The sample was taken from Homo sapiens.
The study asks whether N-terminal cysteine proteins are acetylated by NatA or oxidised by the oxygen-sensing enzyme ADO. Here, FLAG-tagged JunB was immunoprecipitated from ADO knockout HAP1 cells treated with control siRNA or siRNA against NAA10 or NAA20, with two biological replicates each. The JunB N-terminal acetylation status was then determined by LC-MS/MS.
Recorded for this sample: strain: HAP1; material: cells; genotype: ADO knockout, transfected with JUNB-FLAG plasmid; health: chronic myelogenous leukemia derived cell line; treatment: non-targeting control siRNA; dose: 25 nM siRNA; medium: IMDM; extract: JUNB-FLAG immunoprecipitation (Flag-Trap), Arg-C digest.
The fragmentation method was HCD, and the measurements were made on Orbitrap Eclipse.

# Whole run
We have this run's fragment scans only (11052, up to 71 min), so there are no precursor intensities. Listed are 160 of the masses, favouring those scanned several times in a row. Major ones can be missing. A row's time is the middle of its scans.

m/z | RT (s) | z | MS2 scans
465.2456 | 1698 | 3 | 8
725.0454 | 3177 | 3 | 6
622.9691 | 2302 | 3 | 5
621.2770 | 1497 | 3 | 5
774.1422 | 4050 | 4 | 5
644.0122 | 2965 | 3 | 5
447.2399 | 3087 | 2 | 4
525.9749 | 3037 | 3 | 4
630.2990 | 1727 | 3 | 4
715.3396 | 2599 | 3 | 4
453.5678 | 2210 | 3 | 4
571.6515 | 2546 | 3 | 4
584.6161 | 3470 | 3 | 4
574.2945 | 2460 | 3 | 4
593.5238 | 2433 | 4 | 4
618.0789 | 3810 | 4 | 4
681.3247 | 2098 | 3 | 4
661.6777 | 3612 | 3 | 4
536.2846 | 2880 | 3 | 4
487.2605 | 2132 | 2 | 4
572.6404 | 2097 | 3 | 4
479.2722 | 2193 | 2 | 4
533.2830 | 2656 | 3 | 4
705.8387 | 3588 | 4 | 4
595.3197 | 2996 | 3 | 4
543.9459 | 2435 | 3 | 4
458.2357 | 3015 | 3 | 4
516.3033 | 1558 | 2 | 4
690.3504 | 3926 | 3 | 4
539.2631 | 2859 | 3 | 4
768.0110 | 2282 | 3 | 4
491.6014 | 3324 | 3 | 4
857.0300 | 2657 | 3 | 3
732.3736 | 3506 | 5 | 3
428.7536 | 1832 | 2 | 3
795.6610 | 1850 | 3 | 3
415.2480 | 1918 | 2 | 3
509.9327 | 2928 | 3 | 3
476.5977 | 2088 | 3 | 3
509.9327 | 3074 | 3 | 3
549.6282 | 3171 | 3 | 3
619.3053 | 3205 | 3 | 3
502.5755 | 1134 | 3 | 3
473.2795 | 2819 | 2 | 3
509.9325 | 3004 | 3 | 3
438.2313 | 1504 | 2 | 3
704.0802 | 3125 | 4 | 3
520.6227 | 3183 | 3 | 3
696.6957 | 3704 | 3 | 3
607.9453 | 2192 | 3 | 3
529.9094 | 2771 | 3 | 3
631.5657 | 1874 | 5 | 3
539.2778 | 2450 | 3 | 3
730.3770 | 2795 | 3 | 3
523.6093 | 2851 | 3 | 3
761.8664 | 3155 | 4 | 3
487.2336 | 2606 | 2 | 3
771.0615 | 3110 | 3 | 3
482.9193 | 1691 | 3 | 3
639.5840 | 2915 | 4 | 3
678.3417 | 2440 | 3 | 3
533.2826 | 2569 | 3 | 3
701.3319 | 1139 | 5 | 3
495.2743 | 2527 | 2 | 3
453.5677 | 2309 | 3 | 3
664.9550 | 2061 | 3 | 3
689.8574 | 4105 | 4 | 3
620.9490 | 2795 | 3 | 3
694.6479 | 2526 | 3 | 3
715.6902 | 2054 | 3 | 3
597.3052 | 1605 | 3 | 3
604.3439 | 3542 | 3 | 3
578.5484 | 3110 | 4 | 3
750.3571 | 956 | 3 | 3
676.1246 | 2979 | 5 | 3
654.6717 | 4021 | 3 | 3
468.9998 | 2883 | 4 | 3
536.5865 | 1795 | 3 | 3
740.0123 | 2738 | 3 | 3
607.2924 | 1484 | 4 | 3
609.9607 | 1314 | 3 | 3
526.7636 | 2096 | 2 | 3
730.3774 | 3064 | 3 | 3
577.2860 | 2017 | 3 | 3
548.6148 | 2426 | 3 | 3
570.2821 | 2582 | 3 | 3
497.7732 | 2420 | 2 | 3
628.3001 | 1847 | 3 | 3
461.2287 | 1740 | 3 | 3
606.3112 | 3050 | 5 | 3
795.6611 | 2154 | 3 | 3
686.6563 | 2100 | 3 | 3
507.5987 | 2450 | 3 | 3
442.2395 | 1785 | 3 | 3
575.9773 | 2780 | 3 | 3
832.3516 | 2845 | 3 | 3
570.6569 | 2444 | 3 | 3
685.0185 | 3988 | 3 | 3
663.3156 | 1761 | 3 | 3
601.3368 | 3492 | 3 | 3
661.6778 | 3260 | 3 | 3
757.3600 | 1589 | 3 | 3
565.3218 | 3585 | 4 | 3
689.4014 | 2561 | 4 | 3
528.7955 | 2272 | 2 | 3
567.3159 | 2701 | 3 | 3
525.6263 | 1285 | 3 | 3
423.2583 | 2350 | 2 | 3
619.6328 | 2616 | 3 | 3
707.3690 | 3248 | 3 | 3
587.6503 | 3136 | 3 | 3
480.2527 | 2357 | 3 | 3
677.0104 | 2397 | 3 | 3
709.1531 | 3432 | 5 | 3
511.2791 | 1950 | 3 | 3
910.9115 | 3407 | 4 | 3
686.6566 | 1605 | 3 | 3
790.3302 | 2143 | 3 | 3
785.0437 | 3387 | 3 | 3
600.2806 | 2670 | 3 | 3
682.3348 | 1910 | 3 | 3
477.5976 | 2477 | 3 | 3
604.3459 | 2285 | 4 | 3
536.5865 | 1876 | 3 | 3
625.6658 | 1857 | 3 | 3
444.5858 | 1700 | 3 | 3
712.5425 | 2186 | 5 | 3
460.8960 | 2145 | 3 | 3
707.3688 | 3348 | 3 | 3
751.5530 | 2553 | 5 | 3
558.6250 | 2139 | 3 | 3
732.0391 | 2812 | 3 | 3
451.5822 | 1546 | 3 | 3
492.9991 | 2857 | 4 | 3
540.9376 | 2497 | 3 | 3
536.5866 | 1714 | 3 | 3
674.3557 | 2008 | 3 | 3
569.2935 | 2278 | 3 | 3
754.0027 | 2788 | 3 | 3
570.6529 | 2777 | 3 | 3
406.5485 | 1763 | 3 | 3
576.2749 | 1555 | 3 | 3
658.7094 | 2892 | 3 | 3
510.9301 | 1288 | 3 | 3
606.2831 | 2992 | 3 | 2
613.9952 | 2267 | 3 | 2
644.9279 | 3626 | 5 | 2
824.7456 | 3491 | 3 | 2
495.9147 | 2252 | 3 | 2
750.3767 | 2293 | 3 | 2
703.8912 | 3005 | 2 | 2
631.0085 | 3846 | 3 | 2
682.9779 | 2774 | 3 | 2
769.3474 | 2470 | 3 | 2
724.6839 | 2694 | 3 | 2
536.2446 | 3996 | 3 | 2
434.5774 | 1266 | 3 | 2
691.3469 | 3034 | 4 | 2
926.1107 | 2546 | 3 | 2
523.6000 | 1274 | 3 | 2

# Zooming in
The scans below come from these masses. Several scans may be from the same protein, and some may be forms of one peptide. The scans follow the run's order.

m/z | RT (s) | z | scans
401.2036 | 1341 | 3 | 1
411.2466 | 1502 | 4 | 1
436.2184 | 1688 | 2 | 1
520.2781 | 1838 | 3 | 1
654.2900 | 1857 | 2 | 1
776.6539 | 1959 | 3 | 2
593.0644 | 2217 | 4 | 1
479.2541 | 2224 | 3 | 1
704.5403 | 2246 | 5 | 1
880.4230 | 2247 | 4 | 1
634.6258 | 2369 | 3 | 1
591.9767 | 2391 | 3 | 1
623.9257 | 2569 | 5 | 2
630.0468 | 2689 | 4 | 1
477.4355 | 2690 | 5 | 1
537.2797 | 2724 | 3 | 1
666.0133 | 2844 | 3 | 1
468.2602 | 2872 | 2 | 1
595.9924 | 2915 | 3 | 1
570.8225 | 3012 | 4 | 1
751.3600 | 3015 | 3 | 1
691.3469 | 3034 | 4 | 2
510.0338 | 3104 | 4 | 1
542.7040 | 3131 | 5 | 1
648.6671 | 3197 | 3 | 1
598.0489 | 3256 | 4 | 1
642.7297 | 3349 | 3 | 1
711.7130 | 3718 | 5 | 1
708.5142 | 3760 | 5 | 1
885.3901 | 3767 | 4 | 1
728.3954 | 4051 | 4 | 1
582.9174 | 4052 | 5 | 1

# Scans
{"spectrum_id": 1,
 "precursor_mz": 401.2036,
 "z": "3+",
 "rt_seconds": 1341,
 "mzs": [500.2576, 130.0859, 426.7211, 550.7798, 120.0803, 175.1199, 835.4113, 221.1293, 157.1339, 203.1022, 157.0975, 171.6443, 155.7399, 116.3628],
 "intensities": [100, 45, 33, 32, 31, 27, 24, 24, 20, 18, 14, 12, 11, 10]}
Identified fragments: 175.1199 (y1); 426.7211 (y7^2+); 500.2576 (y8^2+); 550.7798 (y9^2+); 203.1022 (b2); 835.4113 (y7-17); 120.0803 (Imm-F)
Best hit: TTFTREGSFR (confidence 90%)
Protein: Protein numb homolog (NUMB, P49757)

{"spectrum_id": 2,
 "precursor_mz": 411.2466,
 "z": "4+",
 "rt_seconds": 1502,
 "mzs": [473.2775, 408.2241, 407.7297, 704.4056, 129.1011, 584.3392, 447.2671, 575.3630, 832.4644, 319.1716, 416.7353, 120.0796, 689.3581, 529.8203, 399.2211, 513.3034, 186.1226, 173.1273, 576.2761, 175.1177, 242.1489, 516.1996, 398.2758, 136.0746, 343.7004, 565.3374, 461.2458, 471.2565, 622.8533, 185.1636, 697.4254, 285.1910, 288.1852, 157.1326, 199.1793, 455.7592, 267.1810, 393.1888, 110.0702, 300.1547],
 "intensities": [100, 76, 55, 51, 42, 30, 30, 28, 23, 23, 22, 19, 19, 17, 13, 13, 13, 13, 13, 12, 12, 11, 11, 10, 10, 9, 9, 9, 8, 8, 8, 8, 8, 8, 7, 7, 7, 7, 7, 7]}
Identified fragments: 175.1177 (y1); 319.1716 (y3); 447.2671 (y4); 575.3630 (y5); 288.1852 (y5^2+); 704.4056 (y6); 832.4644 (y7); 416.7353 (y7^2+); 473.2775 (y8^2+); 529.8203 (y9^2+); 565.3374 (y10^2+); 622.8533 (y11^2+); 186.1226 (b2); 285.1910 (b3); 398.2758 (b4); 513.3034 (b5); 584.3392 (b6); 697.4254 (b7); 343.7004 (y6-18^2+); 407.7297 (y7-18^2+); 408.2241 (y7-17^2+); 267.1810 (b3-18); 242.1489 (int IQ); 300.1547 (int LDA); 399.2211 (int VLDA)
Best hit: GKVLDAIIQEKKSGR (confidence 99%)
Protein: Structural maintenance of chromosomes protein 4 (SMC4, Q9NTJ3)

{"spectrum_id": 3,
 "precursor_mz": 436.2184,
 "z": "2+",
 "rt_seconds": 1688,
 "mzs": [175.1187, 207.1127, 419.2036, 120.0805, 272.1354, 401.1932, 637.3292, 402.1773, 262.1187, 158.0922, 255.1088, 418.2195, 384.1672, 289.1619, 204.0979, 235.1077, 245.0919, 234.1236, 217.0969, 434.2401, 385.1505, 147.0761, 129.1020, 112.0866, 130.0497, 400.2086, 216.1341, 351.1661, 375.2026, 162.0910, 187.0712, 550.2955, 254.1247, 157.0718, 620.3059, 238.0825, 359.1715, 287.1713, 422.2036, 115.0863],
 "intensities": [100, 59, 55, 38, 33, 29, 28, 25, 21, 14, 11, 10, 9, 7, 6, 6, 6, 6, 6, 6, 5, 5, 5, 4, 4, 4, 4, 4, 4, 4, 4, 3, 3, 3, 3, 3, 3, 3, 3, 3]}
Identified fragments: 147.0761 (y1); 204.0979 (y2); 351.1661 (y3); 422.2036 (y4); 550.2955 (y5); 637.3292 (y6); 235.1077 (b2); 130.0497 (y1-17); 187.0712 (y2-17); 620.3059 (y6-17); 217.0969 (b2-18); 207.1127 (a2); 287.1713 (int SKA); 434.2401 (int FSKA); 120.0805 (Imm-F)
Best hit: SFSKAFGQ (confidence 99%)
Protein: Nucleolar RNA helicase 2 (DDX21, Q9NR30)

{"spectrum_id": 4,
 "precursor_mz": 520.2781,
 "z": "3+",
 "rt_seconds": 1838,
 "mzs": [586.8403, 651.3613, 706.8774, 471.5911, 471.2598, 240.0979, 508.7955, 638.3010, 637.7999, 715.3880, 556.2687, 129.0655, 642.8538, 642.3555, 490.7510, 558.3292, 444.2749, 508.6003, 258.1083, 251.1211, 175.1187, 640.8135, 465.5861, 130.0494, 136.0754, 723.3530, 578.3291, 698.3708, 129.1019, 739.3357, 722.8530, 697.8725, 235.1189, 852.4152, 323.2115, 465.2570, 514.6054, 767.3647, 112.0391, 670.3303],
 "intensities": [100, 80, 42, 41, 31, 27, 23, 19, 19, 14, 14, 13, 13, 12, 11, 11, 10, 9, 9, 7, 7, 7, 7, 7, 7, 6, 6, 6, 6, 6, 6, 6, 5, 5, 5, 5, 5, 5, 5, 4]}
Identified fragments: 175.1187 (y1); 323.2115 (y5^2+); 444.2749 (y7^2+); 508.7955 (y8^2+); 558.3292 (y9^2+); 586.8403 (y10^2+); 651.3613 (y11^2+); 715.3880 (y12^2+); 130.0494 (b1); 258.1083 (b2); 578.3291 (y10-17^2+); 642.3555 (y11-18^2+); 642.8538 (y11-17^2+); 706.8774 (y12-17^2+); 240.0979 (b2-18); 556.2687 (b10-18^2+); 514.6054 (prec-17^3+)
Best hit: (ac)-SQEGVELEKSVRR (confidence 99%)
Protein: Shiftless antiviral inhibitor of ribosomal frameshifting protein (SHFL, Q9NUL5)

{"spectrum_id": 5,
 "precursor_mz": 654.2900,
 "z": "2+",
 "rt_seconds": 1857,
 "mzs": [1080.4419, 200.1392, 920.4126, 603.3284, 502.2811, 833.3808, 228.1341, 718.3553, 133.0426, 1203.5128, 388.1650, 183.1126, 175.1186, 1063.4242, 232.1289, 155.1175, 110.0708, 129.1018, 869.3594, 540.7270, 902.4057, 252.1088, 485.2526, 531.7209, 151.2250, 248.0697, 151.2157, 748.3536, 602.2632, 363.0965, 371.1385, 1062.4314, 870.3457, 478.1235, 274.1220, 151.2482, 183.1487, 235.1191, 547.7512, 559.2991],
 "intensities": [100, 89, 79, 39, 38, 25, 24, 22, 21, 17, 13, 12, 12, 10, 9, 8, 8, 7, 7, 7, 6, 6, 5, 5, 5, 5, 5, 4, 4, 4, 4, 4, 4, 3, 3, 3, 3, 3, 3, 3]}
Identified fragments: 175.1186 (y1); 502.2811 (y4); 603.3284 (y5); 718.3553 (y6); 833.3808 (y7); 920.4126 (y8); 1080.4419 (y9); 540.7270 (y9^2+); 228.1341 (b2); 388.1650 (b3); 485.2526 (y4-17); 902.4057 (y8-18); 1062.4314 (y9-18); 1063.4242 (y9-17); 531.7209 (y9-18^2+); 371.1385 (b3-17); 200.1392 (a2); 248.0697 (int C(cam)S); 274.1220 (int LC(cam)); 363.0965 (int C(cam)SD); 478.1235 (int C(cam)SDD); 133.0426 (Imm-C(cam))
Best hit: NLC(cam)SDDTPMVR (confidence 99%)
Protein: Serine/threonine-protein phosphatase 2A 65 kDa regulatory subunit A alpha isoform (PPP2R1A, P30153)

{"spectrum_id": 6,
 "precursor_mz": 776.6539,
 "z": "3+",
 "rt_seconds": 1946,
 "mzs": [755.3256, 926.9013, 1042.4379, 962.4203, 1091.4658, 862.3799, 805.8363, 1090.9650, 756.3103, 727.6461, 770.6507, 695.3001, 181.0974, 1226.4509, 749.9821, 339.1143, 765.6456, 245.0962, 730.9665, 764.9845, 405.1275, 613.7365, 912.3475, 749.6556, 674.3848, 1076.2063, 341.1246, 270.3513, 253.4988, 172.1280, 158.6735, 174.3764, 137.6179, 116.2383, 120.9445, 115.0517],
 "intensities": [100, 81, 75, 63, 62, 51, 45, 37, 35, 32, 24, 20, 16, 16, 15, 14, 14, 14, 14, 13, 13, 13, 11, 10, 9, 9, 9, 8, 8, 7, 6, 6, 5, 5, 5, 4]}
Identified fragments: 962.4203 (b9); 770.6507 (prec-18^3+)
Best hit: GWSTSENSLNVMLESHMDC(cam)M (confidence 60%)
Protein: Histone chaperone ASF1A (ASF1A, Q9Y294), if the peptide is right

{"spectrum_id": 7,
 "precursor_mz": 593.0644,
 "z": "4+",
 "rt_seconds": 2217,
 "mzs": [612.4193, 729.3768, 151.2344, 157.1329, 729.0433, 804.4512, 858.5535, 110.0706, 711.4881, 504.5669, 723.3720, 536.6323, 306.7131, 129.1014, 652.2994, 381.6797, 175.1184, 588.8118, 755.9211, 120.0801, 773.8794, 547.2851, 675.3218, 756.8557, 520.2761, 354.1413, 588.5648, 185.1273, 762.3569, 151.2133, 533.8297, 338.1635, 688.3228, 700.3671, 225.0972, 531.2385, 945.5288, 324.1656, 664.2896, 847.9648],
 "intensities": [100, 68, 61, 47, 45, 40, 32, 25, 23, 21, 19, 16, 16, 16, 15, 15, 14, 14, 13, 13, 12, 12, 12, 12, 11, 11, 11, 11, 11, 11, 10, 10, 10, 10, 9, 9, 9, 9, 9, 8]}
Identified fragments: 175.1184 (y1); 612.4193 (y5); 306.7131 (y5^2+); 711.4881 (y6); 858.5535 (y7); 533.8297 (y9^2+); 755.9211 (y13^2+); 804.4512 (y14^2+); 536.6323 (y14^3+); 847.9648 (y15^2+); 729.0433 (y19^3+); 185.1273 (b2); 675.3218 (b6); 338.1635 (b6^2+); 762.3569 (b7); 381.6797 (b7^2+); 531.2385 (b10^2+); 652.2994 (b12^2+); 504.5669 (b14^3+); 157.1329 (a2); 588.5648 (prec-18^4+); 588.8118 (prec-17^4+); 225.0972 (int SH); 354.1413 (int SHE); 110.0706 (Imm-H); 120.0801 (Imm-F); 729.3768 (y19^3+ M+1)
Best hit: AISHEHSPSDLEAHFVPLVKR (confidence 99%)
Protein: Serine/threonine-protein phosphatase 2A 65 kDa regulatory subunit A alpha isoform (PPP2R1A, P30153)

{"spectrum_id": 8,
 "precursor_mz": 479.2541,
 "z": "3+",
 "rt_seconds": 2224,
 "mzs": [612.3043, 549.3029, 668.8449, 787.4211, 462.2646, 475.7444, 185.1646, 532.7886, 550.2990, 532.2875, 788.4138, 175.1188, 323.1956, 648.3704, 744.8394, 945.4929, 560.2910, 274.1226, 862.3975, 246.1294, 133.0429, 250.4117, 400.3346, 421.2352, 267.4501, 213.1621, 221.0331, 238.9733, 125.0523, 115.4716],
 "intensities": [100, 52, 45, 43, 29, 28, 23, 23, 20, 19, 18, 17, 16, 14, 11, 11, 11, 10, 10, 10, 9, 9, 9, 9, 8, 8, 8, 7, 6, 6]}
Identified fragments: 175.1188 (y1); 475.7444 (y8^2+); 532.2875 (y9^2+); 612.3043 (y10^2+); 668.8449 (y11^2+); 213.1621 (b2); 185.1646 (a2); 246.1294 (int LC(cam)-28); 274.1226 (int LC(cam)); 133.0429 (Imm-C(cam)); 532.7886 (y9^2+ M+1)
Best hit: VLC(cam)LAGFRQSER (confidence 90%)
Protein: Esterase OVCA2 (OVCA2, Q8WZ82)

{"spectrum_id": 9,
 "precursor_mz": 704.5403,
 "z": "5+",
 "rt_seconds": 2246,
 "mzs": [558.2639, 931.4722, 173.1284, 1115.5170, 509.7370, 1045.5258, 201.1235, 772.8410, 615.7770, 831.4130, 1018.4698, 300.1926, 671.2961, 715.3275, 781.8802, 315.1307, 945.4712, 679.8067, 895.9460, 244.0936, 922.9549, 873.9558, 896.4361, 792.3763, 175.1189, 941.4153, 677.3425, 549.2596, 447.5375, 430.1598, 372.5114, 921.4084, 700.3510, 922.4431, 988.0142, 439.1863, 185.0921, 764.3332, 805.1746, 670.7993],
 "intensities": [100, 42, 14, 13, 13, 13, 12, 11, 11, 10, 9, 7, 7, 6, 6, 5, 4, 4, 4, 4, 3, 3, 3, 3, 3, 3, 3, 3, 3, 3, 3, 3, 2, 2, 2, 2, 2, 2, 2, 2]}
Identified fragments: 175.1189 (y1); 677.3425 (y5); 792.3763 (y6); 921.4084 (y7); 1018.4698 (y8); 509.7370 (y8^2+); 1115.5170 (y9); 558.2639 (y9^2+); 372.5114 (y9^3+); 615.7770 (y10^2+); 679.8067 (y11^2+); 715.3275 (y12^2+); 772.8410 (y13^2+); 201.1235 (b2); 300.1926 (b3); 873.9558 (b16^2+); 931.4722 (b17^2+); 988.0142 (b18^2+); 1045.5258 (b19^2+); 549.2596 (y9-18^2+); 670.7993 (y11-18^2+); 671.2961 (y11-17^2+); 764.3332 (y13-17^2+); 922.9549 (b17-17^2+); 173.1284 (a2); 244.0936 (int QD); 315.1307 (int GQE); 430.1598 (int DGQE); 439.1863 (int DPPE)
Best hit: SIVYGVKQKDGQELSNDLDAQDPPEDMKQDR (confidence 90%)
Protein: Shiftless antiviral inhibitor of ribosomal frameshifting protein (SHFL, Q9NUL5)

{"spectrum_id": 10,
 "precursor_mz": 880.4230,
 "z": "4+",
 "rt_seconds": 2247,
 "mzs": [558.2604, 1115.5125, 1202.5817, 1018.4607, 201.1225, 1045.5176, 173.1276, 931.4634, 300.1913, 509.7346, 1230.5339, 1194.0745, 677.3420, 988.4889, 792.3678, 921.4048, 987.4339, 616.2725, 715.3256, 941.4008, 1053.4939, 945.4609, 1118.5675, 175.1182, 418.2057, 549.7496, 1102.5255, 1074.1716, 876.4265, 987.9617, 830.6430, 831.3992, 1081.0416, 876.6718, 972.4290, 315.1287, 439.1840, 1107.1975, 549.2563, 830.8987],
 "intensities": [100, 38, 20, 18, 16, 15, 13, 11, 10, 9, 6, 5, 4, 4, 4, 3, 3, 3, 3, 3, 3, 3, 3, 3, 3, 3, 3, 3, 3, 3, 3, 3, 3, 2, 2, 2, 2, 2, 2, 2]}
Same neutral mass as scan 9, in a different charge state and at about the same time. The peaks in common include that scan's y5, y6, y7, y8, y8^2+, y9, y9^2+ and y12^2+.
Identified fragments: 175.1182 (y1); 418.2057 (y3); 677.3420 (y5); 792.3678 (y6); 921.4048 (y7); 1018.4607 (y8); 509.7346 (y8^2+); 1115.5125 (y9); 558.2604 (y9^2+); 1230.5339 (y10); 715.3256 (y12^2+); 987.4339 (y17^2+); 201.1225 (b2); 300.1913 (b3); 931.4634 (b17^2+); 1045.5176 (b19^2+); 1081.0416 (b20^2+); 1202.5817 (b22^2+); 549.2563 (y9-18^2+); 549.7496 (y9-17^2+); 1194.0745 (b22-17^2+); 173.1276 (a2); 315.1287 (int GQE); 439.1840 (int DPPE)
Best hit: SIVYGVKQKDGQELSNDLDAQDPPEDMKQDR (confidence 90%)
Protein: Shiftless antiviral inhibitor of ribosomal frameshifting protein (SHFL, Q9NUL5)

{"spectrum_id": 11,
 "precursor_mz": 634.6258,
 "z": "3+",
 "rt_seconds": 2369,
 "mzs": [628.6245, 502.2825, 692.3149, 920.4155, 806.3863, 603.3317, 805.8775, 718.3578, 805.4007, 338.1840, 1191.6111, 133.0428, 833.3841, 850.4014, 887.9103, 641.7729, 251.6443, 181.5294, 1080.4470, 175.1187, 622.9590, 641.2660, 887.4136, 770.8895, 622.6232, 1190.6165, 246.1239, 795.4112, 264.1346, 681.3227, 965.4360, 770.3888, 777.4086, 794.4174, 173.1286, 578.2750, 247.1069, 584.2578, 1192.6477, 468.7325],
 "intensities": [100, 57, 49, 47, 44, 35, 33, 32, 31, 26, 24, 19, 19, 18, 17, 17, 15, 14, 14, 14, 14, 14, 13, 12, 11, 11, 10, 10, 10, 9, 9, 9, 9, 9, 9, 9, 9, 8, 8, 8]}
Compared with scan 5, this peptide measures about 594.29 Da heavier. Shared peaks include scan 5's y1, y4, y5, y6, y7, y8 and y9.
Identified fragments: 175.1187 (y1); 502.2825 (y4); 251.6443 (y4^2+); 603.3317 (y5); 718.3578 (y6); 833.3841 (y7); 920.4155 (y8); 1080.4470 (y9); 805.8775 (y13^2+); 887.4136 (y14^2+); 578.2750 (b4-17); 692.3149 (b5-17); 805.4007 (b6-17); 965.4360 (b7-17); 641.2660 (b10-18^2+); 264.1346 (a2); 628.6245 (prec-18^3+); 133.0428 (Imm-C(cam)); 641.7729 (b10-18^2+ M+1); 806.3863 (y13^2+ M+1); 887.9103 (y14^2+ M+1)
Best hit: QYFRNLC(cam)SDDTPMVR (confidence 99%)
Protein: Serine/threonine-protein phosphatase 2A 65 kDa regulatory subunit A alpha isoform (PPP2R1A, P30153)

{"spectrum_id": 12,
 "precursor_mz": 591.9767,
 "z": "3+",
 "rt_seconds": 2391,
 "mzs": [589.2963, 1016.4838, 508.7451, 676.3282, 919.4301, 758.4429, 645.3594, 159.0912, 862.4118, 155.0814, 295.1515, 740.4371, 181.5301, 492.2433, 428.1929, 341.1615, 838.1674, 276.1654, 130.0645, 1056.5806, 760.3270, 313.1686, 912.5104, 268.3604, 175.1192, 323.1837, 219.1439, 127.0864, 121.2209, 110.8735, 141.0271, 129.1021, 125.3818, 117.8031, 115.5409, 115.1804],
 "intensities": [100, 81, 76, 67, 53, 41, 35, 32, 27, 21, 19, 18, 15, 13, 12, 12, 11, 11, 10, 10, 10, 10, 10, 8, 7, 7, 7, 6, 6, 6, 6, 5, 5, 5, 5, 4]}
Identified fragments: 175.1192 (y1); 276.1654 (y2); 492.2433 (y4); 589.2963 (y5); 295.1515 (y5^2+); 676.3282 (y6); 862.4118 (y7); 919.4301 (y8); 1016.4838 (y9); 508.7451 (y9^2+); 645.3594 (b7); 323.1837 (b7^2+); 758.4429 (b8); 912.5104 (b10); 740.4371 (b8-18); 127.0864 (int PG-28); 155.0814 (int PG); 341.1615 (int PGW); 428.1929 (int PGWS); 159.0912 (Imm-W)
Best hit: SKATSVALPGWSPSETR (confidence 99%)
Protein: Serine/threonine-protein kinase N2 (PKN2, Q16513)

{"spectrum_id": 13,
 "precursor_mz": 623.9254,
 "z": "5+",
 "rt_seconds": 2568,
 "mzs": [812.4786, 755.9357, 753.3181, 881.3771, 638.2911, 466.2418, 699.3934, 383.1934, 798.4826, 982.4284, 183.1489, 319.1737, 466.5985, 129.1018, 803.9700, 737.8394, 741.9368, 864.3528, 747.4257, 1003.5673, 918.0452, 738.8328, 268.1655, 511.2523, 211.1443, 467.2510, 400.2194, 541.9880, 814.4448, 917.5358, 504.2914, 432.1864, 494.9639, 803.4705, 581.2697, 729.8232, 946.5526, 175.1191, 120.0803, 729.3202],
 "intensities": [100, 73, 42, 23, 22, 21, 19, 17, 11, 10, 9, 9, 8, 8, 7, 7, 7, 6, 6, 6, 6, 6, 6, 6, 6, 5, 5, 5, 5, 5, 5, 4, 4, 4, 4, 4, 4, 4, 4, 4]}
Identified fragments: -
Best hit: unknown

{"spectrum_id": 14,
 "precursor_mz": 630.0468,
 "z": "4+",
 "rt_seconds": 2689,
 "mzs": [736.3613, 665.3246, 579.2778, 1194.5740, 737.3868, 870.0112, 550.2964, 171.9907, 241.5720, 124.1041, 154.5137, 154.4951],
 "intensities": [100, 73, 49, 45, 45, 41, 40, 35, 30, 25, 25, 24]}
Identified fragments: 550.2964 (y4); 665.3246 (y5); 736.3613 (y6); 1194.5740 (y10)
Best hit: QEMEVQNQHAKEESLADDLFR (confidence 60%)
Protein: Nibrin (NBN, O60934), if the peptide is right

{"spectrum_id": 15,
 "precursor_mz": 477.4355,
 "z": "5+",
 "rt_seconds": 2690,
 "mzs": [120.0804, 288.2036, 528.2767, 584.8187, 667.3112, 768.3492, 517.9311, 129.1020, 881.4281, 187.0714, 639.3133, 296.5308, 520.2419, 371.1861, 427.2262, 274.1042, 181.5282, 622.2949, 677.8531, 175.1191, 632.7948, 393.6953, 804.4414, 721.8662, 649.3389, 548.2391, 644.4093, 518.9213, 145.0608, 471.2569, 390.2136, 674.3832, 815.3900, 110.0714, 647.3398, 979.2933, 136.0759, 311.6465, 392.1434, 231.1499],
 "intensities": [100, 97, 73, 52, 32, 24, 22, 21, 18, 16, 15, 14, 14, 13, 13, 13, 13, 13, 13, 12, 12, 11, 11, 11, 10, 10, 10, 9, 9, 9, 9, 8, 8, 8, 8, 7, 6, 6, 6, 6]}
Identified fragments: 175.1191 (y1); 288.2036 (y2); 644.4093 (y5); 804.4414 (y6); 471.2569 (y7^2+); 528.2767 (y9^2+); 584.8187 (y10^2+); 390.2136 (y10^3+); 649.3389 (y11^2+); 677.8531 (y12^2+); 520.2419 (b4); 667.3112 (b5); 639.3133 (a5); 145.0608 (int SG); 187.0714 (int GE); 274.1042 (int SGE); 392.1434 (int EDF); 110.0714 (Imm-H); 120.0804 (Imm-F)
Best hit: FKEDFFQSGEIGGHC(cam)KLDIR (confidence 99%)
Protein: EGF domain-specific O-linked N-acetylglucosamine transferase (EOGT, Q5NDL2)

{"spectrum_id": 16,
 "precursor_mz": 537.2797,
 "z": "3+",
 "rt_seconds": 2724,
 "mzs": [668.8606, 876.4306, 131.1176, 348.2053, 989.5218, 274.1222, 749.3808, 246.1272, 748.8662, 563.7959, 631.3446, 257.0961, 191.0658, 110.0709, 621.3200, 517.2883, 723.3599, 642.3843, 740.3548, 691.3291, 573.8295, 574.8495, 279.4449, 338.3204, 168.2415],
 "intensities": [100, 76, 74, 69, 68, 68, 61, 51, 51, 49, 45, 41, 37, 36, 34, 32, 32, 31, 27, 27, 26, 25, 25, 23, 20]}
Identified fragments: 191.0658 (y2); 876.4306 (y8); 989.5218 (y9); 563.7959 (y10^2+); 668.8606 (y12^2+); 748.8662 (y13^2+); 274.1222 (b2); 621.3200 (b5); 740.3548 (y13-17^2+); 246.1272 (a2); 348.2053 (int PLH); 110.0709 (Imm-H)
Best hit: IC(cam)PLHISVKEELDG (confidence 90%)
Protein: E3 ubiquitin-protein ligase TRIM35 (TRIM35, Q9UPQ4)

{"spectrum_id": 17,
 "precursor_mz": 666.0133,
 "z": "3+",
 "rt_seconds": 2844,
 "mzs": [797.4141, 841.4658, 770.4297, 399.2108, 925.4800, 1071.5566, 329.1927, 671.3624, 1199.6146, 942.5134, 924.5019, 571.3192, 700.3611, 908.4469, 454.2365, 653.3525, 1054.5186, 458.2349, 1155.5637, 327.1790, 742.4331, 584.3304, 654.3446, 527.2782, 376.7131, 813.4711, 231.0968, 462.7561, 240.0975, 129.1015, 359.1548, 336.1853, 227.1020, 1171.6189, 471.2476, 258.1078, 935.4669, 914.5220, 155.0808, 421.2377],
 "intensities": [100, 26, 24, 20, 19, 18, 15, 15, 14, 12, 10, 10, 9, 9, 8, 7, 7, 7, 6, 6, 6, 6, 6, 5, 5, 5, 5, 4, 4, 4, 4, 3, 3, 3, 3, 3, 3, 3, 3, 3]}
Identified fragments: 329.1927 (y3); 458.2349 (y4); 571.3192 (y5); 700.3611 (y6); 797.4141 (y7); 399.2108 (y7^2+); 925.4800 (y8); 1054.5186 (y9); 1155.5637 (y10); 471.2476 (b3); 584.3304 (b4); 671.3624 (b5); 336.1853 (b5^2+); 770.4297 (b6); 841.4658 (b7); 421.2377 (b7^2+); 942.5134 (b8); 1071.5566 (b9); 1199.6146 (b10); 908.4469 (y8-17); 454.2365 (y8-18^2+); 653.3525 (b5-18); 327.1790 (b5-18^2+); 376.7131 (b6-18^2+); 924.5019 (b8-18); 462.7561 (b8-18^2+); 527.2782 (b9-18^2+); 742.4331 (a6); 813.4711 (a7); 914.5220 (a8); 1171.6189 (a10); 155.0808 (int GP); 227.1020 (int PE); 231.0968 (int TE); 240.0975 (int EQ-18); 258.1078 (int EQ); 359.1548 (int TEQ)
Best hit: RWQLSVATEQPELEGPR (confidence 99%)
Protein: Nucleolar RNA helicase 2 (DDX21, Q9NR30)

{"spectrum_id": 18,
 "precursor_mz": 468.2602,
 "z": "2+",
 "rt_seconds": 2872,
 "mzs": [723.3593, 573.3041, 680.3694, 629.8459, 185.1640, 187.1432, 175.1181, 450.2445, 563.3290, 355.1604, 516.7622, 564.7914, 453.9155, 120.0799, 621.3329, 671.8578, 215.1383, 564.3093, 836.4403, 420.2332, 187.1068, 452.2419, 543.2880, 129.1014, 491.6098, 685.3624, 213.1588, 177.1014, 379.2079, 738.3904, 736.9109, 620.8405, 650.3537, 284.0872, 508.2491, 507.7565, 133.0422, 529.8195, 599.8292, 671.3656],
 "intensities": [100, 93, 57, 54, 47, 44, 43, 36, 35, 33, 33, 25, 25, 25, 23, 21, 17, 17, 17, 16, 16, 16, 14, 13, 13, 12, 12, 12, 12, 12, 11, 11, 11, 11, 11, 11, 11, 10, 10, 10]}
Identified fragments: 175.1181 (y1); 379.2079 (y3); 450.2445 (y4); 563.3290 (y5); 723.3593 (y6); 836.4403 (y7); 213.1588 (b2); 185.1640 (a2); 120.0799 (Imm-F); 133.0422 (Imm-C(cam))
Best hit: VLC(cam)LAGFR (confidence 99%)
Protein: Esterase OVCA2 (OVCA2, Q8WZ82)

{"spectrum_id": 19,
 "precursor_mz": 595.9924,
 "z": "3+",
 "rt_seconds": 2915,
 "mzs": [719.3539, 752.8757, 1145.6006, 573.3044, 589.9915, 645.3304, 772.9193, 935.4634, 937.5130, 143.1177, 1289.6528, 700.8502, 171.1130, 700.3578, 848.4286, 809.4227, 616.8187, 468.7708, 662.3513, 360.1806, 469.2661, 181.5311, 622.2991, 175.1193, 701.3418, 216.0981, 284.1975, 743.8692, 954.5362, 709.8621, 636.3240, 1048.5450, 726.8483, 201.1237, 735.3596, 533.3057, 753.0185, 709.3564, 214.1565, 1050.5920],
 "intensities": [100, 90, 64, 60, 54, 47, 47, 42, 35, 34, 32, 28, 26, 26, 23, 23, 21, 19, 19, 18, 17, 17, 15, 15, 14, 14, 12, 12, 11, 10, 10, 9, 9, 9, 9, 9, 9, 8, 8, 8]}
Identified fragments: 175.1193 (y1); 622.2991 (y5); 719.3539 (y6); 360.1806 (y6^2+); 772.9193 (y13^2+); 954.5362 (b8); 701.3418 (y6-18); 937.5130 (b8-17); 468.7708 (b8-18^2+); 1050.5920 (b9-17); 214.1565 (a2); 589.9915 (prec-18^3+)
Best hit: QLSLRINELPSTMQR (confidence 90%)
Protein: Protein numb homolog (NUMB, P49757)
Probably mixed in: GLLSQGSPLSWEETKR/3 at m/z 596.65, with 171.1130 (b2); 284.1975 (b3); 533.3057 (y4); 662.3513 (y5); 848.4286 (y6); 935.4634 (y7); 1048.5450 (y8); 1145.6006 (y9); 1289.6528 (y11)

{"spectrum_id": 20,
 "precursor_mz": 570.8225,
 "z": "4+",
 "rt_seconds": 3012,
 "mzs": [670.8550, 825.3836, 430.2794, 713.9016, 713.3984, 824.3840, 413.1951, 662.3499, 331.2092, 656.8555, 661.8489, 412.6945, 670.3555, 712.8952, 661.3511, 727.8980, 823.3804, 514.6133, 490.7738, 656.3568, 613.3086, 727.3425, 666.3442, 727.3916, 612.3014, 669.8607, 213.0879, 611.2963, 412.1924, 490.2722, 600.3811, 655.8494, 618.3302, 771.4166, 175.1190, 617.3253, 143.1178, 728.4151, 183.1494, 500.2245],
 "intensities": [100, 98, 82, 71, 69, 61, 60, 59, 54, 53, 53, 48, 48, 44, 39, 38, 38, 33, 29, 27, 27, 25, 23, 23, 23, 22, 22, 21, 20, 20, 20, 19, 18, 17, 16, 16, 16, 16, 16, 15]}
Identified fragments: 175.1190 (y1); 331.2092 (y3); 430.2794 (y4); 600.3811 (y6)
Best hit: IALKSGYGKYLGINSDGLVVGR (confidence 60%)
Protein: Protein FRG1 (FRG1, Q14331), if the peptide is right

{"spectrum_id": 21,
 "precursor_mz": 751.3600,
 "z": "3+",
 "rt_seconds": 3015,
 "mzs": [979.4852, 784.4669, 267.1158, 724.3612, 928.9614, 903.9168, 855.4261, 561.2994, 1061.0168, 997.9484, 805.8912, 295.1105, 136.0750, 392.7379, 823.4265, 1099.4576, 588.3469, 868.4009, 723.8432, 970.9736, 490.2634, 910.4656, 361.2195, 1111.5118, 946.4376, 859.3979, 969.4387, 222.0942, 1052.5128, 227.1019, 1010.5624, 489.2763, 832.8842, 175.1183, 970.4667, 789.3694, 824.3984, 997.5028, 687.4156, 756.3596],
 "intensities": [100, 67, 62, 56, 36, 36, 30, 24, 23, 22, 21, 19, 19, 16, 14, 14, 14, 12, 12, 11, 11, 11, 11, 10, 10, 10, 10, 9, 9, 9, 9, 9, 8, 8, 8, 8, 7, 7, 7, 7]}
Identified fragments: 175.1183 (y1); 361.2195 (y3); 490.2634 (y4); 561.2994 (y5); 724.3612 (y6); 823.4265 (y7); 910.4656 (y8); 997.5028 (y9); 756.3596 (y13^2+); 805.8912 (y14^2+); 855.4261 (y15^2+); 928.9614 (y16^2+); 979.4852 (y17^2+); 1061.0168 (y18^2+); 295.1105 (b2); 946.4376 (b16^2+); 970.4667 (y17-18^2+); 970.9736 (y17-17^2+); 1052.5128 (y18-17^2+); 267.1158 (a2); 136.0750 (Imm-Y)
Best hit: MYTFVVRDENSSVYAEVSR (confidence 99%)
Protein: Tubulin--tyrosine ligase (TTL, Q8NG68)
Probably mixed in: GPVPRMDGLEEAHGMSAAMGPEPVVQSVR/4 at m/z 751.87, with 489.2763 (y4); 588.3469 (y5); 687.4156 (y6); 784.4669 (y7); 1010.5624 (y9)

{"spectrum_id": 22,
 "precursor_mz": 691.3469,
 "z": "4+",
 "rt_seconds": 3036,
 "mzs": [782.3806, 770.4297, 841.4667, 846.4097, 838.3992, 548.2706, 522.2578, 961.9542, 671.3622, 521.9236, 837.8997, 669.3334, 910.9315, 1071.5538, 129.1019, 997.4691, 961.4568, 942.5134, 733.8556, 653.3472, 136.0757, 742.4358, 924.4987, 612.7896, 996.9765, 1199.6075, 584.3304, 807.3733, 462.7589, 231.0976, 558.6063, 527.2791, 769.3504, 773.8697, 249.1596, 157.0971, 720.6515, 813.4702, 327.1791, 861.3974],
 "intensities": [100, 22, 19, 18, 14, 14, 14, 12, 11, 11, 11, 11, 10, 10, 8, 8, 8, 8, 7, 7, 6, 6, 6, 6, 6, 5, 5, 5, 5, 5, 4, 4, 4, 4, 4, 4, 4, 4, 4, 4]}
Compared with scan 17, this peptide measures about 766.34 Da heavier. Recurring here: that scan's b4, b5, b6, b7, b8, b9 and b10. Moved by the same mass, divided by the ion's charge: that scan's y7^2+ to 782.3806 (y14^2+ here).
Identified fragments: 548.2706 (y10^2+); 612.7896 (y11^2+); 669.3334 (y12^2+); 733.8556 (y13^2+); 782.3806 (y14^2+); 521.9236 (y14^3+); 846.4097 (y15^2+); 910.9315 (y16^2+); 961.4568 (y17^2+); 996.9765 (y18^2+); 584.3304 (b4); 671.3622 (b5); 770.4297 (b6); 841.4667 (b7); 942.5134 (b8); 1071.5538 (b9); 1199.6075 (b10); 773.8697 (y14-17^2+); 837.8997 (y15-17^2+); 653.3472 (b5-18); 327.1791 (b5-18^2+); 924.4987 (b8-18); 462.7589 (b8-18^2+); 527.2791 (b9-18^2+); 742.4358 (a6); 813.4702 (a7); 231.0976 (int TE); 136.0757 (Imm-Y); 522.2578 (y14^3+ M+1); 838.3992 (y15-17^2+ M+1); 961.9542 (y17^2+ M+1)
Best hit: RWQLSVATEQPELEGPREGYGGFR (confidence 90%)
Protein: Nucleolar RNA helicase 2 (DDX21, Q9NR30)

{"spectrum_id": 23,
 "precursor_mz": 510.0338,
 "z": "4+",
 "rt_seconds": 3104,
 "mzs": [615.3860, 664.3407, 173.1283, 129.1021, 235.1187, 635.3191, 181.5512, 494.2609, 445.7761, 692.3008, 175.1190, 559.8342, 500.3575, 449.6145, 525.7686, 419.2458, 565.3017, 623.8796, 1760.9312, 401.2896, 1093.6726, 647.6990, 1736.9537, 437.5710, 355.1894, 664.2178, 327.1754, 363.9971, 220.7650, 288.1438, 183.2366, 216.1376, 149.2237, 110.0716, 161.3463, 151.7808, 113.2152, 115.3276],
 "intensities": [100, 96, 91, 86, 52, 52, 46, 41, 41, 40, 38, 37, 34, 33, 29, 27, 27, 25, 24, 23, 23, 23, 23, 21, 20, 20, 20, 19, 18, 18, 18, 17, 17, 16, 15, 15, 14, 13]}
Identified fragments: -
Best hit: unknown

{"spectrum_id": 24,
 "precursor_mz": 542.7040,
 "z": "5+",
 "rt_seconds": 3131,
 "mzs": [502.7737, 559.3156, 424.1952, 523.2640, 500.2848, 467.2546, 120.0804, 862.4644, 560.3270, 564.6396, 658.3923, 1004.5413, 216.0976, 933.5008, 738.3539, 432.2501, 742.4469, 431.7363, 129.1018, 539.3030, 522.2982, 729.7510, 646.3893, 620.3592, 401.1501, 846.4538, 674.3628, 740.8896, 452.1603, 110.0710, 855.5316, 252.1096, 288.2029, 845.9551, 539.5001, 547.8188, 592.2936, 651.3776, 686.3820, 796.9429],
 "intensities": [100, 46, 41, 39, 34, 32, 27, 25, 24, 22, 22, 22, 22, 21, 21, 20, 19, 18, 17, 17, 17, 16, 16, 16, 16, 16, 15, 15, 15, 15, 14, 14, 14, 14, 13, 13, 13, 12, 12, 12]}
Identified fragments: 646.3893 (y5); 862.4644 (y7); 431.7363 (y7^2+); 933.5008 (y8); 467.2546 (y8^2+); 1004.5413 (y9); 502.7737 (y9^2+); 559.3156 (y10^2+); 651.3776 (y12^2+); 620.3592 (y17^3+); 729.7510 (y20^3+); 252.1096 (b2); 424.1952 (b4); 523.2640 (b5); 738.3539 (b7); 796.9429 (b15^2+); 539.3030 (prec-17^5+); 216.0976 (int NT); 110.0710 (Imm-H); 539.5001 (prec-17^5+ M+1)
Best hit: HNTAVSQLTKAKEALIAASETLKER (confidence 99%)
Protein: Structural maintenance of chromosomes protein 4 (SMC4, Q9NTJ3)

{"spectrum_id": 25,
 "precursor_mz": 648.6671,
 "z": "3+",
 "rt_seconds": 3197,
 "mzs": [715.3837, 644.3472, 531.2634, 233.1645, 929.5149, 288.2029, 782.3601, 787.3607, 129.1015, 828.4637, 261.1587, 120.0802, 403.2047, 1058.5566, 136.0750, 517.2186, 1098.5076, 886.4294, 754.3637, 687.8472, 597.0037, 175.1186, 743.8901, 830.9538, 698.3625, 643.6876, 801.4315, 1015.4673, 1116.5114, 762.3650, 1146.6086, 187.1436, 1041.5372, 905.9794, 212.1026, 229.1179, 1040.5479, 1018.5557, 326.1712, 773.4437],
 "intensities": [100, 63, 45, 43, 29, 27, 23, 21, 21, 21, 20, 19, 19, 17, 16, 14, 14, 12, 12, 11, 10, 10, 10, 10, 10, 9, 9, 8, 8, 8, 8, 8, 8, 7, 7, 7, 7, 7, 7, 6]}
Identified fragments: 175.1186 (y1); 403.2047 (y3); 531.2634 (y4); 644.3472 (y5); 715.3837 (y6); 828.4637 (y7); 929.5149 (y8); 1058.5566 (y9); 261.1587 (b2); 787.3607 (b8); 886.4294 (b9); 1015.4673 (b10); 1116.5114 (b11); 698.3625 (y6-17); 1040.5479 (y9-18); 1041.5372 (y9-17); 1098.5076 (b11-18); 233.1645 (a2); 212.1026 (int GGP); 229.1179 (int EV); 326.1712 (int PEV); 120.0802 (Imm-F)
Best hit: FIADGGPEVETIALQNNR (confidence 99%)
Protein: SURP and G-patch domain-containing protein 1 (SUGP1, Q8IWZ8)

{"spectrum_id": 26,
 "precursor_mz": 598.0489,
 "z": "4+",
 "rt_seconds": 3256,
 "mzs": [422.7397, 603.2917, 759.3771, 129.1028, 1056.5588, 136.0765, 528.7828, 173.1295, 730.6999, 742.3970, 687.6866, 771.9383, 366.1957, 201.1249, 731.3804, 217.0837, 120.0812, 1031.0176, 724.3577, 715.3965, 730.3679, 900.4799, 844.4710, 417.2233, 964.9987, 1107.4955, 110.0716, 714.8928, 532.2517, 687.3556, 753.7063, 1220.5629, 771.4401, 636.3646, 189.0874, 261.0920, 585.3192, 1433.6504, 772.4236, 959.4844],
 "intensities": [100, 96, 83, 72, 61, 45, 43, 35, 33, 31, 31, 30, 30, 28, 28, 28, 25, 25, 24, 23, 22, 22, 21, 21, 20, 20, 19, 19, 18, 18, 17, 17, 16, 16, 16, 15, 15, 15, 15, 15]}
Identified fragments: 417.2233 (y3); 532.2517 (y4); 603.2917 (y5); 731.3804 (y6); 366.1957 (y6^2+); 844.4710 (y7); 422.7397 (y7^2+); 959.4844 (y8); 1056.5588 (y9); 528.7828 (y9^2+); 585.3192 (y10^2+); 714.8928 (y12^2+); 771.4401 (y13^2+); 900.4799 (y15^2+); 964.9987 (y16^2+); 687.3556 (y17^3+); 730.3679 (y18^3+); 759.3771 (y19^3+); 201.1249 (b2); 1220.5629 (b10); 173.1295 (a2); 189.0874 (int SE-28); 217.0837 (int SE); 261.0920 (int EM); 687.6866 (y17^3+ M+1); 715.3965 (y12^2+ M+1); 730.6999 (y18^3+ M+1)
Best hit: ISEMEEELKMLPDLKADNQR (confidence 99%)
Protein: Protein phosphatase 1 regulatory subunit 12A (PPP1R12A, O14974)

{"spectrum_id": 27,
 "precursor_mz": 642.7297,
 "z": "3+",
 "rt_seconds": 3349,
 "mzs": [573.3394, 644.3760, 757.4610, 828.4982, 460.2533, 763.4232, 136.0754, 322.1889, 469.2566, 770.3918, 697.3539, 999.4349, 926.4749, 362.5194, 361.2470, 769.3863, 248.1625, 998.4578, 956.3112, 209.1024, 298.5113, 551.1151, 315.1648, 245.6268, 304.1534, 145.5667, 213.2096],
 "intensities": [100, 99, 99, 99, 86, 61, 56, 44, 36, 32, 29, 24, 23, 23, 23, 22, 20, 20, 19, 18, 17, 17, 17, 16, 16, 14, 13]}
Identified fragments: 460.2533 (y4); 573.3394 (y5); 644.3760 (y6); 757.4610 (y7); 828.4982 (y8); 315.1648 (b3)
Best hit: LNSIKKLSTIALALGVER (confidence 90%)
Protein: Serine/threonine-protein phosphatase 2A 65 kDa regulatory subunit A alpha isoform (PPP2R1A, P30153) (or a close relative)

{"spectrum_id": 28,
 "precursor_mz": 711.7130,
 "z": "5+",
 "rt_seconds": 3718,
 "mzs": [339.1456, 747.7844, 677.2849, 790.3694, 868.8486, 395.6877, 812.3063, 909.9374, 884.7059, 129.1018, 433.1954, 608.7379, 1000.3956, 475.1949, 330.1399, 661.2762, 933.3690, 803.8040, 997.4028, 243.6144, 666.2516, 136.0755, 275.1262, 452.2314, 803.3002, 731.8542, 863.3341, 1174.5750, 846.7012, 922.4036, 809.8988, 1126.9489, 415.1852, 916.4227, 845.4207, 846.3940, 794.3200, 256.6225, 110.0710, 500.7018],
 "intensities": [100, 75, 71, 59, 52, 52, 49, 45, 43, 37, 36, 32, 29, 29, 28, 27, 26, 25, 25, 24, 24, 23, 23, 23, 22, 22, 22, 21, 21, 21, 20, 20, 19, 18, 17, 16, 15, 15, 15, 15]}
Identified fragments: 475.1949 (y4); 661.2762 (y5); 863.3341 (y7); 1000.3956 (y8); 500.7018 (y8^2+); 608.7379 (y10^2+); 666.2516 (y11^2+); 747.7844 (y12^2+); 812.3063 (y13^2+); 868.8486 (y14^2+); 933.3690 (y15^2+); 997.4028 (y17^2+); 1126.9489 (y19^2+); 884.7059 (y23^3+); 922.4036 (y24^3+); 275.1262 (b2); 433.1954 (b4); 677.2849 (b6); 339.1456 (b6^2+); 790.3694 (b7); 395.6877 (b7^2+); 452.2314 (b8^2+); 1174.5750 (b11); 731.8542 (b13^2+); 809.8988 (b15^2+); 845.4207 (b16^2+); 909.9374 (b17^2+); 803.3002 (y13-18^2+); 415.1852 (b4-18); 256.6225 (b5-18^2+); 330.1399 (b6-18^2+); 110.0710 (Imm-H); 136.0755 (Imm-Y); 803.8040 (y13-18^2+ M+1)
Best hit: HHGTPM(ox)LLDGVKC(cam)VGAELEYDSEHSDWHGFD (confidence 99%)
Protein: Adipose-secreted signaling protein (ADISSP, Q9GZN8)

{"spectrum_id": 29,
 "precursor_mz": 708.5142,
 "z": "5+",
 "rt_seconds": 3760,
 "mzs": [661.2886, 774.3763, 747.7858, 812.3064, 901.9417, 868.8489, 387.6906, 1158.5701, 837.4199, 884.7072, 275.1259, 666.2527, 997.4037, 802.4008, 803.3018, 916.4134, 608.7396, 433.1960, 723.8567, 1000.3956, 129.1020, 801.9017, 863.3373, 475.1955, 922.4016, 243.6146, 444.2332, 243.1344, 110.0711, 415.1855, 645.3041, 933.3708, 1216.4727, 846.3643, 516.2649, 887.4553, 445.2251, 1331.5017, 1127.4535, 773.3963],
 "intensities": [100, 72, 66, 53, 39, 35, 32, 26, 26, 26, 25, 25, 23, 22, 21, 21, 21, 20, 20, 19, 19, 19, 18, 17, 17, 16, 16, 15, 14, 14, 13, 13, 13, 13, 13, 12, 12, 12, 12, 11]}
Relative to scan 28, this peptide measures about 15.99 Da lighter. Shared peaks include that scan's y11^2+, y12^2+, y13^2+, y14^2+, y15^2+, y17^2+, y23^3+ and y24^3+. Shifted by that mass, divided by the ion's charge: that scan's b6 to 661.2886, b7 to 774.3763, b7^2+ to 387.6906, b8^2+ to 444.2332, b11 to 1158.5701.
Identified fragments: 475.1955 (y4); 863.3373 (y7); 1000.3956 (y8); 1216.4727 (y10); 608.7396 (y10^2+); 1331.5017 (y11); 666.2527 (y11^2+); 747.7858 (y12^2+); 812.3064 (y13^2+); 868.8489 (y14^2+); 933.3708 (y15^2+); 997.4037 (y17^2+); 846.3643 (y22^3+); 884.7072 (y23^3+); 922.4016 (y24^3+); 275.1259 (b2); 433.1960 (b4); 661.2886 (b6); 774.3763 (b7); 387.6906 (b7^2+); 887.4553 (b8); 444.2332 (b8^2+); 1158.5701 (b11); 723.8567 (b13^2+); 773.3963 (b14^2+); 801.9017 (b15^2+); 837.4199 (b16^2+); 901.9417 (b17^2+); 803.3018 (y13-18^2+); 415.1855 (b4-18); 243.1344 (int EL); 445.2251 (int GVKC(cam)); 110.0711 (Imm-H); 802.4008 (b15^2+ M+1)
Best hit: HHGTPMLLDGVKC(cam)VGAELEYDSEHSDWHGFD (confidence 99%)
Protein: Adipose-secreted signaling protein (ADISSP, Q9GZN8)

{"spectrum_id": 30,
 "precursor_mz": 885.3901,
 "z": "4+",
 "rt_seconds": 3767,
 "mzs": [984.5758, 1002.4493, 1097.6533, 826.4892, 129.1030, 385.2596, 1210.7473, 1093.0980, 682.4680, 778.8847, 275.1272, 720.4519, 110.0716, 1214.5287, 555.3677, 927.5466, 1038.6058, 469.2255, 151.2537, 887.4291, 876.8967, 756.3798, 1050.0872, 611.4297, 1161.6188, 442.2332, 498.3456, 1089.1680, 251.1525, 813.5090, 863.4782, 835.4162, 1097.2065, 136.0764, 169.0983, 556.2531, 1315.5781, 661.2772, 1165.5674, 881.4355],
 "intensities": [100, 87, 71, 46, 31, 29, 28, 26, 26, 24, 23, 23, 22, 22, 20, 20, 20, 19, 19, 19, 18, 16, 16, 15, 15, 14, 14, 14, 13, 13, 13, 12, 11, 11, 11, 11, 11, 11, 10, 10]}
Identified fragments: 275.1272 (b2); 661.2772 (b6); 110.0716 (Imm-H); 136.0764 (Imm-Y)
Best hit: HHGTPMLLDGVKC(cam)VGAELEYDSEHSDWHGFD (confidence 60%)
Protein: Adipose-secreted signaling protein (ADISSP, Q9GZN8), if the peptide is right

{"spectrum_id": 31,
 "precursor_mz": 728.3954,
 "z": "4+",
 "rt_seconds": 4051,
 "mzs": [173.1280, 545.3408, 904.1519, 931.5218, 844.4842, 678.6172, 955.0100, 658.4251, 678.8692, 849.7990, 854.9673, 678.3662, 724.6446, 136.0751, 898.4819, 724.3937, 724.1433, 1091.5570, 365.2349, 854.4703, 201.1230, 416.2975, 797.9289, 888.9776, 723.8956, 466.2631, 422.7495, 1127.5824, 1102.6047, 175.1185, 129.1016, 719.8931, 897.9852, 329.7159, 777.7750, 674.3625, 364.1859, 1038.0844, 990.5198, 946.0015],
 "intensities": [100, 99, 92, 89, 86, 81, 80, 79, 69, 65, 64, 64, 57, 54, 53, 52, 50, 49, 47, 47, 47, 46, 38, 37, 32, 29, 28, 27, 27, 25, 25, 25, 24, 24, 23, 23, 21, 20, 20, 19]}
Identified fragments: 175.1185 (y1); 416.2975 (y3); 545.3408 (y4); 658.4251 (y5); 329.7159 (y5^2+); 365.2349 (y6^2+); 844.4842 (y7); 422.7495 (y7^2+); 931.5218 (y8); 466.2631 (y8^2+); 777.7750 (y20^3+); 849.7990 (y22^3+); 904.1519 (y23^3+); 678.3662 (y23^4+); 201.1230 (b2); 364.1859 (b3); 797.9289 (b13^2+); 854.4703 (b14^2+); 897.9852 (b15^2+); 955.0100 (b16^2+); 990.5198 (b17^2+); 1091.5570 (b19^2+); 888.9776 (b15-18^2+); 946.0015 (b16-18^2+); 173.1280 (a2); 723.8956 (prec-18^4+); 724.1433 (prec-17^4+); 136.0751 (Imm-Y); 678.6172 (y23^4+ M+1); 678.8692 (y23^4+ M+2); 724.3937 (prec-17^4+ M+1); 724.6446 (prec-17^4+ M+2); 854.9673 (b14^2+ M+1)
Best hit: SLYSEKEVFIRELISNASDALEKLR (confidence 99%)
Protein: Heat shock protein 75 kDa, mitochondrial (TRAP1, Q12931)

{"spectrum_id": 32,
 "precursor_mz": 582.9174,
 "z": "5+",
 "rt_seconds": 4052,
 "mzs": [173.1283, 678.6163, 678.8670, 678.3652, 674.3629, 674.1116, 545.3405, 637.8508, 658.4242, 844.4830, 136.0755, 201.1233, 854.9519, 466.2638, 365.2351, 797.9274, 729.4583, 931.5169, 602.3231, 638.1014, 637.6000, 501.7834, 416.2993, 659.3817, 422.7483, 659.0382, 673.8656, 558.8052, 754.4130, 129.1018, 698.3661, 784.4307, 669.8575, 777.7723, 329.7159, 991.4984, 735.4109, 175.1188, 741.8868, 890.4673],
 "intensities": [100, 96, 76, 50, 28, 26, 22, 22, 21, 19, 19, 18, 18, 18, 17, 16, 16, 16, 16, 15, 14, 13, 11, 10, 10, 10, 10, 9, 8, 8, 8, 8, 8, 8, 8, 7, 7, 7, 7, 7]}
The same neutral mass as scan 31, in a different charge state and at about the same time. Recurring here: scan 31's y5, y5^2+, y6^2+, y7, y7^2+, y8, y8^2+ and y20^3+.
Identified fragments: 175.1188 (y1); 416.2993 (y3); 545.3405 (y4); 658.4242 (y5); 329.7159 (y5^2+); 729.4583 (y6); 365.2351 (y6^2+); 844.4830 (y7); 422.7483 (y7^2+); 931.5169 (y8); 466.2638 (y8^2+); 501.7834 (y9^2+); 558.8052 (y10^2+); 602.3231 (y11^2+); 659.0382 (y17^3+); 777.7723 (y20^3+); 201.1233 (b2); 797.9274 (b13^2+); 173.1283 (a2); 136.0755 (Imm-Y)
Best hit: SLYSEKEVFIRELISNASDALEKLR (confidence 99%)
Protein: Heat shock protein 75 kDa, mitochondrial (TRAP1, Q12931)

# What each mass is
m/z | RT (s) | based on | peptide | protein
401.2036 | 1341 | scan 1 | TTFTREGSFR | NUMB
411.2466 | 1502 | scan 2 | GKVLDAIIQEKKSGR | SMC4
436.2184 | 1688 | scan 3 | SFSKAFGQ | DDX21
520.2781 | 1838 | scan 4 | (ac)-SQEGVELEKSVRR | SHFL
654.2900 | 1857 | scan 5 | NLC(cam)SDDTPMVR | PPP2R1A
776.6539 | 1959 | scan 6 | GWSTSENSLNVMLESHMDC(cam)M (uncertain) | ASF1A, if the peptide is right
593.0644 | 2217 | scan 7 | AISHEHSPSDLEAHFVPLVKR | PPP2R1A
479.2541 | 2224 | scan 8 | VLC(cam)LAGFRQSER | OVCA2
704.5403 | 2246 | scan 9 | SIVYGVKQKDGQELSNDLDAQDPPEDMKQDR | SHFL
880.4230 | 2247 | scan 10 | SIVYGVKQKDGQELSNDLDAQDPPEDMKQDR | SHFL
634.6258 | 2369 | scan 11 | QYFRNLC(cam)SDDTPMVR | PPP2R1A
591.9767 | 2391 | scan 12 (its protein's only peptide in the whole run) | SKATSVALPGWSPSETR | PKN2 (rests on one peptide)
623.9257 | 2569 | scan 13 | no label | -
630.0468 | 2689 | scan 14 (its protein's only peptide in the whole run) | QEMEVQNQHAKEESLADDLFR (uncertain) | NBN, if the peptide is right (rests on one peptide)
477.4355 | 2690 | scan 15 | FKEDFFQSGEIGGHC(cam)KLDIR | EOGT
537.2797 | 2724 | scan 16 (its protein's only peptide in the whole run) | IC(cam)PLHISVKEELDG | TRIM35 (rests on one peptide)
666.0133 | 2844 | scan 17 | RWQLSVATEQPELEGPR | DDX21
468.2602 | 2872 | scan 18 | VLC(cam)LAGFR | OVCA2
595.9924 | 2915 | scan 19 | QLSLRINELPSTMQR | NUMB
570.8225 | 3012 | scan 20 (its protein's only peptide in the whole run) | IALKSGYGKYLGINSDGLVVGR (uncertain) | FRG1, if the peptide is right (rests on one peptide)
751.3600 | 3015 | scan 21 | MYTFVVRDENSSVYAEVSR | TTL
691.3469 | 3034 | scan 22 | RWQLSVATEQPELEGPREGYGGFR | DDX21
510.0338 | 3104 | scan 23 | no label | -
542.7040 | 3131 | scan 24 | HNTAVSQLTKAKEALIAASETLKER | SMC4
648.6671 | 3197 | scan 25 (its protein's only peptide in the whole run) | FIADGGPEVETIALQNNR | SUGP1 (rests on one peptide)
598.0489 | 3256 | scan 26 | ISEMEEELKMLPDLKADNQR | PPP1R12A
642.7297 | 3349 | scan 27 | LNSIKKLSTIALALGVER | PPP2R1A (or a close relative)
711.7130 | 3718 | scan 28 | HHGTPM(ox)LLDGVKC(cam)VGAELEYDSEHSDWHGFD | ADISSP
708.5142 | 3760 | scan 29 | HHGTPMLLDGVKC(cam)VGAELEYDSEHSDWHGFD | ADISSP
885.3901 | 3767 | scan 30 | HHGTPMLLDGVKC(cam)VGAELEYDSEHSDWHGFD (uncertain) | ADISSP, if the peptide is right
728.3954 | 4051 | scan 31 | SLYSEKEVFIRELISNASDALEKLR | TRAP1
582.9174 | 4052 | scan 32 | SLYSEKEVFIRELISNASDALEKLR | TRAP1

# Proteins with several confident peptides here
- Scans 1 and 19: 2 peptides of Protein numb homolog (NUMB, P49757). These scans cover residues 187-196 and 293-307 of its 651 residues.
- Scans 2 and 24: 2 peptides of Structural maintenance of chromosomes protein 4 (SMC4, Q9NTJ3). These scans cover residues 513-537 and 597-611 of its 1288 residues.
- Scans 3, 17 and 22: 3 peptides of Nucleolar RNA helicase 2 (DDX21, Q9NR30). These scans cover residues 702-725 and 776-783 of its 783 residues.
- Scans 4, 9 and 10: 2 peptides of Shiftless antiviral inhibitor of ribosomal frameshifting protein (SHFL, Q9NUL5). These scans cover residues 2-14 and 45-75 of its 291 residues.
- Scans 5, 7, 11 and 27: 4 peptides of Serine/threonine-protein phosphatase 2A 65 kDa regulatory subunit A alpha isoform (PPP2R1A, P30153). These scans cover residues 29-46, 114-134 and 168-182 of its 589 residues. 1 of the peptides could also come from a close relative.
- Scans 8 and 18: 2 peptides of Esterase OVCA2 (OVCA2, Q8WZ82). These scans cover residues 9-20 of its 227 residues.